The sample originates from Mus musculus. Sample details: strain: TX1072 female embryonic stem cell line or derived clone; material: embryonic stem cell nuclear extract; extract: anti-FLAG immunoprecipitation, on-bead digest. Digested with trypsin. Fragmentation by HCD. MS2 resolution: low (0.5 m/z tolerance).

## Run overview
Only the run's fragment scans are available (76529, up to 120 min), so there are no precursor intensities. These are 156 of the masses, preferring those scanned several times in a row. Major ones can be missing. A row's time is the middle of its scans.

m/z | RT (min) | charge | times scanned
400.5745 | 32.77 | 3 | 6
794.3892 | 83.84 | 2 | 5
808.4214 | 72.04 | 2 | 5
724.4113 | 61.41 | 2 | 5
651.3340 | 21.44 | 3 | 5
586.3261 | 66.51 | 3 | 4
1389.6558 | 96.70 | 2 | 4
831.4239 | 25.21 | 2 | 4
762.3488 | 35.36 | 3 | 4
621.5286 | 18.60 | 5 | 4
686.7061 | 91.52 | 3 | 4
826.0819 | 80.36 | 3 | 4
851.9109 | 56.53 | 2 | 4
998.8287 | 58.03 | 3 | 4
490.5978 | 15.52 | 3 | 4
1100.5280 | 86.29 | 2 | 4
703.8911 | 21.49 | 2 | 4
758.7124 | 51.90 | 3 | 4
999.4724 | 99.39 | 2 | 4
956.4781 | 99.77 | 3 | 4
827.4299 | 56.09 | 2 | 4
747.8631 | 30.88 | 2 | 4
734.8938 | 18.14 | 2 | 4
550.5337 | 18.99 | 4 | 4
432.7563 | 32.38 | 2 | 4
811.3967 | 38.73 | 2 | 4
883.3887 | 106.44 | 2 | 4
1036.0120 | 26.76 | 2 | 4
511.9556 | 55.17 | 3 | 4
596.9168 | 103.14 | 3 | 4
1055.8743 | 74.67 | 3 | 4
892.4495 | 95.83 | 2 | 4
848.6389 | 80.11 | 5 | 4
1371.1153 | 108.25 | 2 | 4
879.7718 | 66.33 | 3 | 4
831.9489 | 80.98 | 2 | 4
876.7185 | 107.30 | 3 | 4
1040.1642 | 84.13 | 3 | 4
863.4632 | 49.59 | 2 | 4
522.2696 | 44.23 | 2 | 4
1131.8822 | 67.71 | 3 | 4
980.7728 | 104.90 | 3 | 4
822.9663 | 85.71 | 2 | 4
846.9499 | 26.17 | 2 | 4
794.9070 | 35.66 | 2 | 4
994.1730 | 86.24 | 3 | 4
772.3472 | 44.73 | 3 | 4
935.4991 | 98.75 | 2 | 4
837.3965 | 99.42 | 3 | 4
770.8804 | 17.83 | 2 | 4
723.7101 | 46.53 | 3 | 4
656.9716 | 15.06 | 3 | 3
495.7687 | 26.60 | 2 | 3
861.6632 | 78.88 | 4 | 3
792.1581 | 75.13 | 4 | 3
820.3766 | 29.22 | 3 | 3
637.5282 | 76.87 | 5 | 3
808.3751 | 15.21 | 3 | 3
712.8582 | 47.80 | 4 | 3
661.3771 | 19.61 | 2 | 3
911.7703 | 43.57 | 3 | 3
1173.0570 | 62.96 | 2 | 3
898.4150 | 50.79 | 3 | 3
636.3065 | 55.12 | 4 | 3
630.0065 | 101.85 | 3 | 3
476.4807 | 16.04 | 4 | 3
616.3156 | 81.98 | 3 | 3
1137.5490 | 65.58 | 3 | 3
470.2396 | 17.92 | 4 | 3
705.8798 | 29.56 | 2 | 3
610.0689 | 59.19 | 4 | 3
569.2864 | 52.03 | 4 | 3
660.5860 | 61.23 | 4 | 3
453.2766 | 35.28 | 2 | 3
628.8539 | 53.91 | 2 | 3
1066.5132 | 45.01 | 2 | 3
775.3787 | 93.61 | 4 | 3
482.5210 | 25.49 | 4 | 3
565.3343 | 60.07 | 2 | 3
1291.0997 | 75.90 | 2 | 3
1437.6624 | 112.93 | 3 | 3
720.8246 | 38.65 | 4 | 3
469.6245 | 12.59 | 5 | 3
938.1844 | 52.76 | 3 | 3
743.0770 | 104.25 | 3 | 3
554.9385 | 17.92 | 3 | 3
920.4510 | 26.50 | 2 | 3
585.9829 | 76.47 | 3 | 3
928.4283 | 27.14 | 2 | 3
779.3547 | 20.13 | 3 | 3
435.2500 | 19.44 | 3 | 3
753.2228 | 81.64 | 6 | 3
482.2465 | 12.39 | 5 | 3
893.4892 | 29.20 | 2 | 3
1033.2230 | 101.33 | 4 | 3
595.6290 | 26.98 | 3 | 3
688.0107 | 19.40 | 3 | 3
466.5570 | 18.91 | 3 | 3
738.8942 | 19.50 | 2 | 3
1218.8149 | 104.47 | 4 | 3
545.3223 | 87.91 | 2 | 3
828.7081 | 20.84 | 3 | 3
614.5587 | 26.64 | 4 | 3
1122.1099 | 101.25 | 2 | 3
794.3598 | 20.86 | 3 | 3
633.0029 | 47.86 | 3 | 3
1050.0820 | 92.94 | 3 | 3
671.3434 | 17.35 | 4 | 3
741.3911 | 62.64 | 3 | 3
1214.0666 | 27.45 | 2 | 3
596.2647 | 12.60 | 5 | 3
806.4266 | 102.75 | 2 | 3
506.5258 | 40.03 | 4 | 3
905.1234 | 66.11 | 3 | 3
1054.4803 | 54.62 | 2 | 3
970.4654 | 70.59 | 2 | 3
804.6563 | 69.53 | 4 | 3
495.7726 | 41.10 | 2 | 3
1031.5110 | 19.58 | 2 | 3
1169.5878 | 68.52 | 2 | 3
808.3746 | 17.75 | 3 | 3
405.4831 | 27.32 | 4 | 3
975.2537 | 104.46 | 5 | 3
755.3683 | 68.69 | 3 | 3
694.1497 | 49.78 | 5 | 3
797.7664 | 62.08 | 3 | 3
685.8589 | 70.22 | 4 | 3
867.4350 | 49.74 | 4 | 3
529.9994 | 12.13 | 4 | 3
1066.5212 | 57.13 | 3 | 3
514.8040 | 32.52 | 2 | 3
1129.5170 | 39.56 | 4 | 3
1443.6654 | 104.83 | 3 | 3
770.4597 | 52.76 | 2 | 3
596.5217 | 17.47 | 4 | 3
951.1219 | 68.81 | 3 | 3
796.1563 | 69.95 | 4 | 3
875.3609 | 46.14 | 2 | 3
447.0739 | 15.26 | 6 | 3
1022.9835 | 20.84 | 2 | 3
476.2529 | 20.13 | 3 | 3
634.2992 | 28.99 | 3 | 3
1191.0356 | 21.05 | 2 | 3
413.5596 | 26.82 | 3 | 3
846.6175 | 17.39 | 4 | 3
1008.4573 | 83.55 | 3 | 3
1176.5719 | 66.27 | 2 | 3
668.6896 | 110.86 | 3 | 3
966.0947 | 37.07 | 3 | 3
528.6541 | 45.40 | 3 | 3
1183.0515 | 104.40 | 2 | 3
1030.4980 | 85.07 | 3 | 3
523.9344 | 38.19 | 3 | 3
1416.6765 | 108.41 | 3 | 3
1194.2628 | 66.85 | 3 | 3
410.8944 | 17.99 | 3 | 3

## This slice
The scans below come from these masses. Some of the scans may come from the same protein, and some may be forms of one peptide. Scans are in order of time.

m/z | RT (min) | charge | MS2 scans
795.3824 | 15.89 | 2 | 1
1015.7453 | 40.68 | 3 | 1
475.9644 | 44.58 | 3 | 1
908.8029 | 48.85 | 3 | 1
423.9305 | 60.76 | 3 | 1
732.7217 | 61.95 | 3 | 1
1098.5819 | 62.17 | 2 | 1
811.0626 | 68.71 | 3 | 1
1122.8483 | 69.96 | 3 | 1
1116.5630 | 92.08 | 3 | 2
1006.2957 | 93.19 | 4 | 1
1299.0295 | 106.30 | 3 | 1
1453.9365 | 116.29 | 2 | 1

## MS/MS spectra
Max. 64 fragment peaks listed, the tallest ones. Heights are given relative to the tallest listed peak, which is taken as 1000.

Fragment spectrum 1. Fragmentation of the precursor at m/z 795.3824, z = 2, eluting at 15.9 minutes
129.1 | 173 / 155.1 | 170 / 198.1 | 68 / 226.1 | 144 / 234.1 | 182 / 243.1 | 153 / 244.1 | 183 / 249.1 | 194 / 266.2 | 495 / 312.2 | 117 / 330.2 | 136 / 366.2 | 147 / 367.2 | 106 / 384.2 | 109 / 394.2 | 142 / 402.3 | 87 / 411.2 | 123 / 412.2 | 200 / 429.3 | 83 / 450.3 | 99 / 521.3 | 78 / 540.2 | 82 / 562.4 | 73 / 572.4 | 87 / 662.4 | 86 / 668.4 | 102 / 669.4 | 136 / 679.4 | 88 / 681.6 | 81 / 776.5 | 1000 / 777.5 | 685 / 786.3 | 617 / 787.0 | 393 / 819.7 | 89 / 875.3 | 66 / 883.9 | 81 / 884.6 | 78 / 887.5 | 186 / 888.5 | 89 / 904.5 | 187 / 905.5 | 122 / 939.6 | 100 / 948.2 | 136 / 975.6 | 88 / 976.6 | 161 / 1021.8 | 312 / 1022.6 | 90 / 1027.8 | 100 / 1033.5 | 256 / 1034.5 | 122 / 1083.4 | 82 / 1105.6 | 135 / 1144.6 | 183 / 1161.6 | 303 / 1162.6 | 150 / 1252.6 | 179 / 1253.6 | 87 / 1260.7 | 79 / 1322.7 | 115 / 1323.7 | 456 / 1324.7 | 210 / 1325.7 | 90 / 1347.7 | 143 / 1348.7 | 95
Candidate sequences: {"QNSVQEQPGTACLSK": "99%"}
Labelled peaks:
129.1	y1-H2O
226.1	b2-NH3
234.1	y2
243.1	b2
312.2	b3-H2O
330.2	b3
411.2	b4-H2O
412.2	b4-NH3
429.3	b4
450.3	y4
521.3	y5
540.2	b5-NH3
662.4	y7-NH3
668.4	b6-H2O
669.4	b6-NH3
679.4	y7
776.5	y8
786.3	precursor-H2O^2
887.5	y9-NH3
888.5	y9-NH3 13C
904.5	y9
905.5	y9 13C
1033.5	y10
1034.5	y10 13C
1144.6	y11-NH3
1161.6	y11
1162.6	y11 13C
1260.7	y12
1347.7	y13
1348.7	y13 13C

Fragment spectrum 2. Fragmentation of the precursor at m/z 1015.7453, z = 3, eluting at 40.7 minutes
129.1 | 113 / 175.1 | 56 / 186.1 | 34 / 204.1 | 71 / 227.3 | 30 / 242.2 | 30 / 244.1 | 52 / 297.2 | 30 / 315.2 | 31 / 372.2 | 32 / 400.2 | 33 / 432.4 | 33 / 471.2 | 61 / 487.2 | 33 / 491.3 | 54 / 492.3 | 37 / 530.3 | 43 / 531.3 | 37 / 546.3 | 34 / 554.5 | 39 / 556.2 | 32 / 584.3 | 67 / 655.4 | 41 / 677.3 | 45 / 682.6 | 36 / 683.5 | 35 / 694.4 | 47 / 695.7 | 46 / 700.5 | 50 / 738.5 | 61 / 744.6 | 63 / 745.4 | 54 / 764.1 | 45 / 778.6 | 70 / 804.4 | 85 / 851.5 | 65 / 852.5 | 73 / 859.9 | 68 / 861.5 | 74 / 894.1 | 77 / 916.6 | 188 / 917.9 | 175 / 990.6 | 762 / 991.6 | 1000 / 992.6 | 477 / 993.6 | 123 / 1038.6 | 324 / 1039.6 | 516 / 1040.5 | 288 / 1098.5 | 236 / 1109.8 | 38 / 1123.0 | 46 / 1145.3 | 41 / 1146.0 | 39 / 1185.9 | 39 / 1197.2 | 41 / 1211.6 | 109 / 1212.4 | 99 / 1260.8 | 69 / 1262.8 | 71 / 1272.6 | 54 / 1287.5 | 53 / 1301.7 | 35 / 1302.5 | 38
Candidate sequences: {"KDKEDDGGEDDDANCNLICGDEYGPETK": "90%"}
Labelled peaks:
129.1	y1-H2O
244.1	b2
372.2	b3
677.3	y6-NH3
694.4	y6
804.4	b15^2
861.5	b16^2
917.9	b17^2
1098.5	y10
1211.6	y11
1212.4	y11 13C
1302.5	b12-NH3

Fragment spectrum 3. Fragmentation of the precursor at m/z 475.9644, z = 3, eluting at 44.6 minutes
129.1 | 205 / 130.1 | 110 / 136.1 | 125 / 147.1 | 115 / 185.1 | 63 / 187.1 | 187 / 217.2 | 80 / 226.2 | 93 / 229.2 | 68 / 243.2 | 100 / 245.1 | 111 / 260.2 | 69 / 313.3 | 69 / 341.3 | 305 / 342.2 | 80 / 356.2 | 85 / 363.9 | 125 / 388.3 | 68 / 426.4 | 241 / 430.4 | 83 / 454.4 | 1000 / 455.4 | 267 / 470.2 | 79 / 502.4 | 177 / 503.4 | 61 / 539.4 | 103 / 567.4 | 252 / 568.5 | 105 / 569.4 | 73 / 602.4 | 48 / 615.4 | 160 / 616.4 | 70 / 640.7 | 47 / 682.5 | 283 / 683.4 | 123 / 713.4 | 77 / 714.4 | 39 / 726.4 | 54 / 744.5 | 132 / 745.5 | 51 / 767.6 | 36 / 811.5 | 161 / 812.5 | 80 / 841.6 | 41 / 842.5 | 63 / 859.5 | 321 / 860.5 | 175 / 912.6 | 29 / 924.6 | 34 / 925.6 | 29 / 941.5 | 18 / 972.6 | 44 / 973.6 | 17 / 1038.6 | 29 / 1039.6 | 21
Candidate sequences: {"RALLIDELNKLK": "99%"}
Labelled peaks:
129.1	a1 or y1-H2O
147.1	y1
243.2	y2-NH3
260.2	y2
313.3	a3
341.3	b3
363.9	y6-H2O^2
388.3	y3
426.4	a4
430.4	y7^2
454.4	b4
455.4	b4 13C
502.4	y4
503.4	y4 13C
539.4	a5
567.4	b5
568.5	b5 13C
615.4	y5
616.4	y5 13C
640.7	b11^2
682.5	b6
683.4	b6 13C
726.4	y6-H2O
744.5	y6
745.5	y6 13C
811.5	b7
812.5	b7 13C
841.6	y7-H2O
842.5	y7-NH3
859.5	y7
860.5	y7 13C
924.6	b8
972.6	y8
973.6	y8 13C
1038.6	b9
1039.6	b9 13C

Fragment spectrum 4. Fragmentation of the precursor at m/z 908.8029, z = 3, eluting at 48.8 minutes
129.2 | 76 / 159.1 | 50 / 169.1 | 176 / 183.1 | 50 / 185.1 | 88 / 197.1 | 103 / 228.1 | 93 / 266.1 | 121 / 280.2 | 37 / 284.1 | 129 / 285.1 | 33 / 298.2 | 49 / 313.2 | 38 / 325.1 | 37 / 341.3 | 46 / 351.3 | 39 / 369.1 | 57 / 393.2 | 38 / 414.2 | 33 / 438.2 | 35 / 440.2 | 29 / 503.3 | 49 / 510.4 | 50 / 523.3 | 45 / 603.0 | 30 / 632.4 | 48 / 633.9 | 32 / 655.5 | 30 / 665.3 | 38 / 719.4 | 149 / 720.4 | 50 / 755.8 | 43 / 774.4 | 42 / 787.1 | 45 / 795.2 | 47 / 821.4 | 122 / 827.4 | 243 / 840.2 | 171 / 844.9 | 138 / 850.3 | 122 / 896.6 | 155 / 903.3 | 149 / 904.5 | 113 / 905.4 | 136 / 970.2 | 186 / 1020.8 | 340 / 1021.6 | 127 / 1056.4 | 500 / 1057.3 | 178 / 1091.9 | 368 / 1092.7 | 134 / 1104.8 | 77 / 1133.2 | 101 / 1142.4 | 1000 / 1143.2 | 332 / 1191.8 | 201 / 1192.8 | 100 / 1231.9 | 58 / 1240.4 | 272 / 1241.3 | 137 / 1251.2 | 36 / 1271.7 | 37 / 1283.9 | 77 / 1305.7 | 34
Candidate sequences: {"ASSPVTAATFITENREAQNPELLHK": "99%"}
Labelled peaks:
129.2	y1-H2O
159.1	b2
228.1	b3-H2O
266.1	y2-H2O
284.1	y2
325.1	b4-H2O
510.4	y4
719.4	y6-NH3
720.4	y6-NH3 13C
827.4	y22^3
840.2	y14^2
850.3	y7
896.6	y15^2
905.4	a10
970.2	y16^2
1020.8	y17^2
1056.4	y18^2
1091.9	y19^2
1133.2	y20-H2O^2
1142.4	y20^2
1191.8	y21^2
1240.4	y22^2
1283.9	y23^2

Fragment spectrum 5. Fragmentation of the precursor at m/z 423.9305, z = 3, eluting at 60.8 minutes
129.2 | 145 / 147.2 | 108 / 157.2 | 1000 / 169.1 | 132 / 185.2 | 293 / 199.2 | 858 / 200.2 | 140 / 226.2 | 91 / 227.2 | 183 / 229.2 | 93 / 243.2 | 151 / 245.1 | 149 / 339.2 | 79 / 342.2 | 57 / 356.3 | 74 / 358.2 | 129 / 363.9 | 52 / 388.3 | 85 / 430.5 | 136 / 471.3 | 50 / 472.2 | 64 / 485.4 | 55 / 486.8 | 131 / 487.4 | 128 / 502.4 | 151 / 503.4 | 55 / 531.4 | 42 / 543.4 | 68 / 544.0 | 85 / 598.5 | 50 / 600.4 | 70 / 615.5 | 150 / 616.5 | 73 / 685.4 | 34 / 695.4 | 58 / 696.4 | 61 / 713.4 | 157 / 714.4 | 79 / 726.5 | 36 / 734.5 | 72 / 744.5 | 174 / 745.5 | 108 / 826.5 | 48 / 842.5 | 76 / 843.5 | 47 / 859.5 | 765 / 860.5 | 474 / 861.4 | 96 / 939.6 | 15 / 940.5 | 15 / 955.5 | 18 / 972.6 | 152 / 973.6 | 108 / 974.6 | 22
Relative to scan 3, the neutral mass is about 156.10 Da lighter. Recurring here: that scan's y1, y3, y4, y5, y6, y7, y7^2 and y8. Moved by the same mass: scan 3's b3 to 185.2 (b2 here).
Candidate sequences: {"ALLIDELNKLK": "99%"}
Labelled peaks:
129.2	y1-H2O
147.2	y1
157.2	a2
185.2	b2
363.9	y6-H2O^2
388.3	y3
430.5	y7^2
485.4	y4-NH3
486.8	y8^2
502.4	y4
503.4	y4 13C
543.4	y9^2
598.5	y5-NH3
615.5	y5
616.5	y5 13C
726.5	y6-H2O
744.5	y6
745.5	y6 13C
842.5	y7-NH3
843.5	y7-NH3 13C
859.5	y7
860.5	y7 13C
972.6	y8
973.6	y8 13C

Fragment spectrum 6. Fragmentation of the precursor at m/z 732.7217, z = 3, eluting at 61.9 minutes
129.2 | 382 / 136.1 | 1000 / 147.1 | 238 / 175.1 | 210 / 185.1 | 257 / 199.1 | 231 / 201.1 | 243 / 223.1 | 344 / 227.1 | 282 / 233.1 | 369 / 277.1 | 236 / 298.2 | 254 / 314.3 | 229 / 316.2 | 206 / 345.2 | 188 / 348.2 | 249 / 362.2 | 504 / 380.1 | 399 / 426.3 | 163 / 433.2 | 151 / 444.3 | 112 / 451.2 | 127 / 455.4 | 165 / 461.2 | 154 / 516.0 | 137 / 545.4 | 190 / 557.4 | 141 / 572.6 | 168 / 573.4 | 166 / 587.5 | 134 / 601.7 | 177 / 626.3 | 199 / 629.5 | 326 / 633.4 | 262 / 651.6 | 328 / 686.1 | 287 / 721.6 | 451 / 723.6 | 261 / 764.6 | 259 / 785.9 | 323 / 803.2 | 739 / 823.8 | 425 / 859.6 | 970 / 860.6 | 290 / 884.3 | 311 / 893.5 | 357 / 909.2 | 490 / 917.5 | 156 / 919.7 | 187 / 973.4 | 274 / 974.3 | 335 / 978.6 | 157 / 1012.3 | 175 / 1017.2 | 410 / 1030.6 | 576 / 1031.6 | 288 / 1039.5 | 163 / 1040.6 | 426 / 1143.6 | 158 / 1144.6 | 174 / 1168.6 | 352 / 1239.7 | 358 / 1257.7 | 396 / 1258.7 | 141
Candidate sequences: {"YSEVFEAINITNNEKVVVK": "99%"}
Labelled peaks:
129.2	y1-H2O
136.1	immonium Y
147.1	y1
223.1	a2
233.1	b2-H2O
345.2	y3
362.2	b3-H2O
380.1	b3
426.3	y4-H2O
444.3	y4
451.2	a4
461.2	b4-H2O
516.0	y9^2
572.6	y10^2 or y5
626.3	b5
629.5	y11^2
686.1	y12^2
721.6	y13^2
785.9	y14^2
859.6	y15^2
909.2	y16^2
917.5	b16-H2O^2
973.4	y17^2
1017.2	y18^2
1030.6	y9
1031.6	y9 13C
1143.6	y10
1257.7	y11
1258.7	y11 13C

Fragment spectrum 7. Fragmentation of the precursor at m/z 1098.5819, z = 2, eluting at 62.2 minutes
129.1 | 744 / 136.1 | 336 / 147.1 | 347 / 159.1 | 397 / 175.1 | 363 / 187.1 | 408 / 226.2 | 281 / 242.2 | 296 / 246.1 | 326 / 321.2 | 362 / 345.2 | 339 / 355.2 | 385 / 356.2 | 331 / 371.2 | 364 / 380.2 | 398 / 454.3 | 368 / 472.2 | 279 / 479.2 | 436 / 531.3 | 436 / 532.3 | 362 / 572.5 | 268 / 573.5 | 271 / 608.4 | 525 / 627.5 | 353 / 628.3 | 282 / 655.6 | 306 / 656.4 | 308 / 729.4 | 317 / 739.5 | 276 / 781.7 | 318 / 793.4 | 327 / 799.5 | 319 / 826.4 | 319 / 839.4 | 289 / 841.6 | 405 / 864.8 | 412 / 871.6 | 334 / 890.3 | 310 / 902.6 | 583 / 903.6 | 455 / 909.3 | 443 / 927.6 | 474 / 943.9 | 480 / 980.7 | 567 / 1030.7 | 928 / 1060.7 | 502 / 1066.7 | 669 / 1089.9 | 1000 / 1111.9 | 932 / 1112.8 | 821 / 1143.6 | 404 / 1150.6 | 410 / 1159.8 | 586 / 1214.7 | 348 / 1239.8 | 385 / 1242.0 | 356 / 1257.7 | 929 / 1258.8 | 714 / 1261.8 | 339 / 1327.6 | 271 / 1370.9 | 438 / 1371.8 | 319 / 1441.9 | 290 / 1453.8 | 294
The same neutral mass as scan 6, in a different charge state and at about the same time. Shared peaks include that scan's b3, y1, y3, y9, y10, y11 and y16^2.
Candidate sequences: {"YSEVFEAINITNNEKVVVK": "99%"}
Labelled peaks:
129.1	y1-H2O
147.1	y1
246.1	y2
345.2	y3
380.2	b3
479.2	b4
572.5	y5
826.4	b7
909.3	y16^2
1030.7	y9
1089.9	precursor-H2O^2
1143.6	y10
1257.7	y11
1258.8	y11 13C
1370.9	y12
1371.8	y12 13C
1441.9	y13

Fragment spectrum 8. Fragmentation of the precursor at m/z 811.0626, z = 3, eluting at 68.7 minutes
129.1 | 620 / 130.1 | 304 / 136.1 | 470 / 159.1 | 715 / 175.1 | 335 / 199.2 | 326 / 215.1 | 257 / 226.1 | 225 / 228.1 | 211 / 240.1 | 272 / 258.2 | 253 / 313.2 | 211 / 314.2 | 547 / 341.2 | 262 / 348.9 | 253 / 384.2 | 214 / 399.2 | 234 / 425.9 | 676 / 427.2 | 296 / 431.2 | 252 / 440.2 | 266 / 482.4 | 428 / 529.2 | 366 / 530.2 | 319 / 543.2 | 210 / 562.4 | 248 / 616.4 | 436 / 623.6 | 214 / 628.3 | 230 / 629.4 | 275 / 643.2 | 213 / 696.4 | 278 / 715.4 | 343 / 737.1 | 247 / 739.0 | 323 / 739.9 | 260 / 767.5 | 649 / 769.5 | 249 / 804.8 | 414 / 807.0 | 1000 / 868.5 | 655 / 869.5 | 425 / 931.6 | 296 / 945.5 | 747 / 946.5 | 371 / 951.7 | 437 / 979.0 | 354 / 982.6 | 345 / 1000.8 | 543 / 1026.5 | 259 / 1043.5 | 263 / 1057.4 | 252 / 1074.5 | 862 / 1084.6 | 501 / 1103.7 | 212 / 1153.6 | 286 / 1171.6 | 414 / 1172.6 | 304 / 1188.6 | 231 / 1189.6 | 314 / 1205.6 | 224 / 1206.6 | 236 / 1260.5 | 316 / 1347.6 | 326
Candidate sequences: {"GRLANLAATICSWEDDVSHSSAK": "99%"}
Labelled peaks:
129.1	y1-H2O
159.1	immonium W
313.2	b6^2
348.9	b7^2
384.2	b8^2
529.2	y5
543.2	b11^2
616.4	y6
696.4	b7
715.4	y7
739.0	b21^3
767.5	b8
868.5	b9 or y16^2
945.5	y9
946.5	y9 13C
1057.4	y10-NH3
1074.5	y10
1084.6	b11
1153.6	b12-H2O
1171.6	b12
1172.6	b12 13C
1260.5	y11
1347.6	y12

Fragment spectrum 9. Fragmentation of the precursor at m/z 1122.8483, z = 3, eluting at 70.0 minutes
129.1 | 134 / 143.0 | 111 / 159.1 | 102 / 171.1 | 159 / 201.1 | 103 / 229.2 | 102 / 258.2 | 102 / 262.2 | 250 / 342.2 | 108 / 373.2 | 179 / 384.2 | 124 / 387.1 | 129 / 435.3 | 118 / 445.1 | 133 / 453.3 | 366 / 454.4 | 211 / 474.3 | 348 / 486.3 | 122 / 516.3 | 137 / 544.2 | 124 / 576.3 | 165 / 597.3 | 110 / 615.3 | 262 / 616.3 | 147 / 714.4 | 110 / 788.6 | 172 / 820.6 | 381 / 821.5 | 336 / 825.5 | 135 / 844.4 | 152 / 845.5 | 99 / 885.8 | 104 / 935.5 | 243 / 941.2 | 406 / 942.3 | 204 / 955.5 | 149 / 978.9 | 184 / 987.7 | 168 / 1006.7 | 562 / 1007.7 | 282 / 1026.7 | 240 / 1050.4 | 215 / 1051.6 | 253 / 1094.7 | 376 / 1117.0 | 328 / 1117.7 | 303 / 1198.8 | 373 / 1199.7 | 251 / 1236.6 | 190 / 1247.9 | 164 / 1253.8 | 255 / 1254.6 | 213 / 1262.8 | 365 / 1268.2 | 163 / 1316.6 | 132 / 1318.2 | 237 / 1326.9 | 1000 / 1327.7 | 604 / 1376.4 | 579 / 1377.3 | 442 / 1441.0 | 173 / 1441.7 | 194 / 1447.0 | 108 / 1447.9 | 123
Candidate sequences: {"VASDLEVEQNTEAVREVEMSVDDEDINSSR picked at isotope +1": "30%", "VASDLEVEQN[Deamidated]TEAVREVEMSVDDEDINSSR": "25%", "VASDLEVEQ[Deamidated]NTEAVREVEMSVDDEDINSSR": "5%"}
Labelled peaks under the best match:
143.0	a2
171.1	b2
258.2	b3
262.2	y2
373.2	b4
486.3	b5
576.3	y5
597.3	b6-H2O
615.3	b6
714.4	b7
820.6	y7
825.5	b8-H2O
885.8	b16^2
935.5	y8 or b17^2
941.2	y16^2
1050.4	y9
1236.6	y11
1326.9	y23^2
1376.4	y24^2
1441.0	y25^2

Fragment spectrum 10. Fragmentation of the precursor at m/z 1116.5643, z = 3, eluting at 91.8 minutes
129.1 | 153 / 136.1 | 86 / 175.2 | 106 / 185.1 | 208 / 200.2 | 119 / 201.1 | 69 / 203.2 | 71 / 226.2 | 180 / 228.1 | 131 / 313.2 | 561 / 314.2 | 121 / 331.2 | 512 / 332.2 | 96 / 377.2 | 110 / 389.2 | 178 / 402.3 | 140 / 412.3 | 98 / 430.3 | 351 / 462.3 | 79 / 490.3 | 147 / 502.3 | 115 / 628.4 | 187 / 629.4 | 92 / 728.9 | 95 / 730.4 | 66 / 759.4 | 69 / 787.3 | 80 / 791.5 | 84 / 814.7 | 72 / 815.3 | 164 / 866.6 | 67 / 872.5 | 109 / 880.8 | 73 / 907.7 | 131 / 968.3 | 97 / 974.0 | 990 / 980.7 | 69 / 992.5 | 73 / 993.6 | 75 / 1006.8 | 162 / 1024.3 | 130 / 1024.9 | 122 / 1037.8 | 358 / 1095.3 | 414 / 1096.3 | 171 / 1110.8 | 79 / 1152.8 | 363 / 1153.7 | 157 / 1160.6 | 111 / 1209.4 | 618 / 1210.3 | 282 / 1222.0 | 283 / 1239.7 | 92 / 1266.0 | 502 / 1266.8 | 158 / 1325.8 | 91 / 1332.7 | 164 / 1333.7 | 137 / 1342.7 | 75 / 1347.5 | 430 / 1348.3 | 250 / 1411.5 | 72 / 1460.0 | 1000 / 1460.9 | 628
Candidate sequences: {"TTQVPQYILDDFIQNDRAAECNIVVTQPR": "99%"}
Labelled peaks:
136.1	immonium Y
175.2	y1
185.1	b2-H2O
203.2	b2
313.2	b3-H2O
331.2	b3
402.3	a4
412.3	b4-H2O
430.3	b4
728.9	y13^2
730.4	y19^3
907.7	y16^2
974.0	y25^3
1006.8	y26^3
1024.9	b17^2
1037.8	y18^2
1095.3	y19^2
1110.8	precursor-H2O^3
1152.8	y20^2
1160.6	b20^2
1209.4	y21^2
1266.0	y22^2
1347.5	y23^2
1411.5	y24^2
1460.0	y25^2

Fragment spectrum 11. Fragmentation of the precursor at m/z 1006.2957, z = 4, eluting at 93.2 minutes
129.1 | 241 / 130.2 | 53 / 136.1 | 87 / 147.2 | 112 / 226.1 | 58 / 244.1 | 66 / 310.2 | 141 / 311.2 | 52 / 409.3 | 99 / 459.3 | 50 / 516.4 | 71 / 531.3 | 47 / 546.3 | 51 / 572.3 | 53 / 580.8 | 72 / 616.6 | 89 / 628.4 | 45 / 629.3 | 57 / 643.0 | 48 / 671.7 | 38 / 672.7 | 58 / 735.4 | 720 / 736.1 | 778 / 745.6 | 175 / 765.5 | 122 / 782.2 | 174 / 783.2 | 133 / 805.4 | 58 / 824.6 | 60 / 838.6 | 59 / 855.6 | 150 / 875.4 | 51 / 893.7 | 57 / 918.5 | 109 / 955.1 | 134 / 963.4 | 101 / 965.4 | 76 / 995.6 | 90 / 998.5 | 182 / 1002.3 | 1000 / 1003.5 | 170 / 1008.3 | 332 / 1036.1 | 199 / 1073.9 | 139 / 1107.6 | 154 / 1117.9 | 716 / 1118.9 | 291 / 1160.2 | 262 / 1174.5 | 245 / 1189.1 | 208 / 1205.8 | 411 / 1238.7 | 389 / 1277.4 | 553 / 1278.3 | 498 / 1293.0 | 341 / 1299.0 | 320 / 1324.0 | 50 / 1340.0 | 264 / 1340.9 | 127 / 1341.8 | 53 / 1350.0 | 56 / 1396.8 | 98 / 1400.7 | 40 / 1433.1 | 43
Candidate sequences: {"KDGSASGTTLLEALDCILPPTRPTDKPLRLPLQDVYK": "99%"}
Labelled peaks:
129.1	y1-H2O
136.1	immonium Y
147.2	y1
226.1	b2-H2O
244.1	b2
310.2	y2
409.3	y3
459.3	b5
516.4	b11^2
546.3	b6
580.8	b12^2
616.6	b13^2
671.7	y11^2
735.4	y12^2
745.6	y19^3
765.5	y6
782.2	b16^2
805.4	b9
838.6	b17^2
855.6	y22^3
893.7	y23^3
918.5	b10
955.1	y25^3
1117.9	y19^2
1174.5	y20^2
1205.8	b34^3
1238.7	b35^3
1277.4	b25^2
1293.0	b36^3
1299.0	y36^3
1340.0	y23^2
1396.8	y24^2

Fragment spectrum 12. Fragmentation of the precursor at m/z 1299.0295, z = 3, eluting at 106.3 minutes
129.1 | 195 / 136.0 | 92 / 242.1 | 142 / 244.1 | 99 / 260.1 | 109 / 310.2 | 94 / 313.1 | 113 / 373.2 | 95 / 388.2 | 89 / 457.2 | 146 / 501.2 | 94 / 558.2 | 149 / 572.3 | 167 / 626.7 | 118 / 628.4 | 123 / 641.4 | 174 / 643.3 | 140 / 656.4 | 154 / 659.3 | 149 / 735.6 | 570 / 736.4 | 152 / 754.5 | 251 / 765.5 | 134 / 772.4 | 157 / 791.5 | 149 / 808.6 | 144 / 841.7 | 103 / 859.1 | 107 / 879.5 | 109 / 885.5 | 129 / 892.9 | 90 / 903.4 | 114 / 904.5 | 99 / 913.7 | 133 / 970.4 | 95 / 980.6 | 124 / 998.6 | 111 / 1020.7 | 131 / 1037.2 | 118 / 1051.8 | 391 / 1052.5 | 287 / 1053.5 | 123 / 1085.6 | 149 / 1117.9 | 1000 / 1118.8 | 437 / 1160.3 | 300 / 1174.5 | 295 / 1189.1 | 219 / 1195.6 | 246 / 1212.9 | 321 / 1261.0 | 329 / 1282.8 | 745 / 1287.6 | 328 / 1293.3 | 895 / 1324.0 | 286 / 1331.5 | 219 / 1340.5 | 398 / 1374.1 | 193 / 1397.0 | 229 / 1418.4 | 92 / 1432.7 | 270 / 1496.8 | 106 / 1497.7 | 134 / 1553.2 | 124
Candidate sequences: unassigned

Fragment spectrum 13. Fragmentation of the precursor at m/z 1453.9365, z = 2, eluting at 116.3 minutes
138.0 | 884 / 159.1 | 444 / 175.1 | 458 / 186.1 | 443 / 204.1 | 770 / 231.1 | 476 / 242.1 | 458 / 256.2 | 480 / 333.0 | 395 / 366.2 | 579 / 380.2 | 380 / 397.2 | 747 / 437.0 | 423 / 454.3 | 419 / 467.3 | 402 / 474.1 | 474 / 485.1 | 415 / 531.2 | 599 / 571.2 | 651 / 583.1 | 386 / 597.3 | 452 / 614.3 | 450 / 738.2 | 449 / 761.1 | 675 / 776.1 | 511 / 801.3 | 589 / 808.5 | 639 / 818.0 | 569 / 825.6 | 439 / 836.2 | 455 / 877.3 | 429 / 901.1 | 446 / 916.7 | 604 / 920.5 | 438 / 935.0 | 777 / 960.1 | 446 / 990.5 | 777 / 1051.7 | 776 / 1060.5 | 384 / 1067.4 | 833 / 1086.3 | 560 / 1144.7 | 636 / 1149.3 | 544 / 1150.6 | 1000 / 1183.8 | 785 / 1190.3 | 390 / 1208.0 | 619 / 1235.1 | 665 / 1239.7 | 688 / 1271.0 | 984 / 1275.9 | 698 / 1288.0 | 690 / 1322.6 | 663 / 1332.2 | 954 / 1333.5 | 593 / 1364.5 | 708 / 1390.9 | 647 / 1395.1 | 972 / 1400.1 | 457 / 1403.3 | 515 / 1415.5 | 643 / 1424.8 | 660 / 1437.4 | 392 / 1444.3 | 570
Candidate sequences: unidentified

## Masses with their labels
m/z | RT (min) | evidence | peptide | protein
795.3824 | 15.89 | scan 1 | QNSVQEQPGTACLSK | Anln
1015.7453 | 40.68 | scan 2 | KDKEDDGGEDDDANCNLICGDEYGPETK | Dhx9
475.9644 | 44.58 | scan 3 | RALLIDELNKLK | Anln
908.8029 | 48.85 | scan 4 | ASSPVTAATFITENREAQNPELLHK | Anln
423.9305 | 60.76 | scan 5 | ALLIDELNKLK | Anln
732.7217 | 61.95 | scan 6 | YSEVFEAINITNNEKVVVK | Csnk2a1
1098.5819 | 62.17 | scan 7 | YSEVFEAINITNNEKVVVK | Csnk2a1
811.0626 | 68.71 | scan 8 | GRLANLAATICSWEDDVSHSSAK | Anln
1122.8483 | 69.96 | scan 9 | VASDLEVEQNTEAVREVEMSVDDEDINSSR picked at isotope +1 (only a guess) | Anln, if the peptide is right
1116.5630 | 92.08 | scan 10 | TTQVPQYILDDFIQNDRAAECNIVVTQPR | Dhx9
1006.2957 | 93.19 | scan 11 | KDGSASGTTLLEALDCILPPTRPTDKPLRLPLQDVYK | Eef1a1
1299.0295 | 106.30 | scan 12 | unassigned | -
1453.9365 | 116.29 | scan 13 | unassigned | -

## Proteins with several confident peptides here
- Scans 1, 3, 4, 5 and 8: 5 peptides of Anillin (Anln, Q8K298). These scans cover residues 198-235, 291-315 and 765-776 of its 1121 residues. Scan 9 may belong here too.
- Scans 2 and 10: 2 peptides of ATP-dependent RNA helicase A (Dhx9, O70133). These scans cover residues 420-448 and 596-623 of its 1380 residues.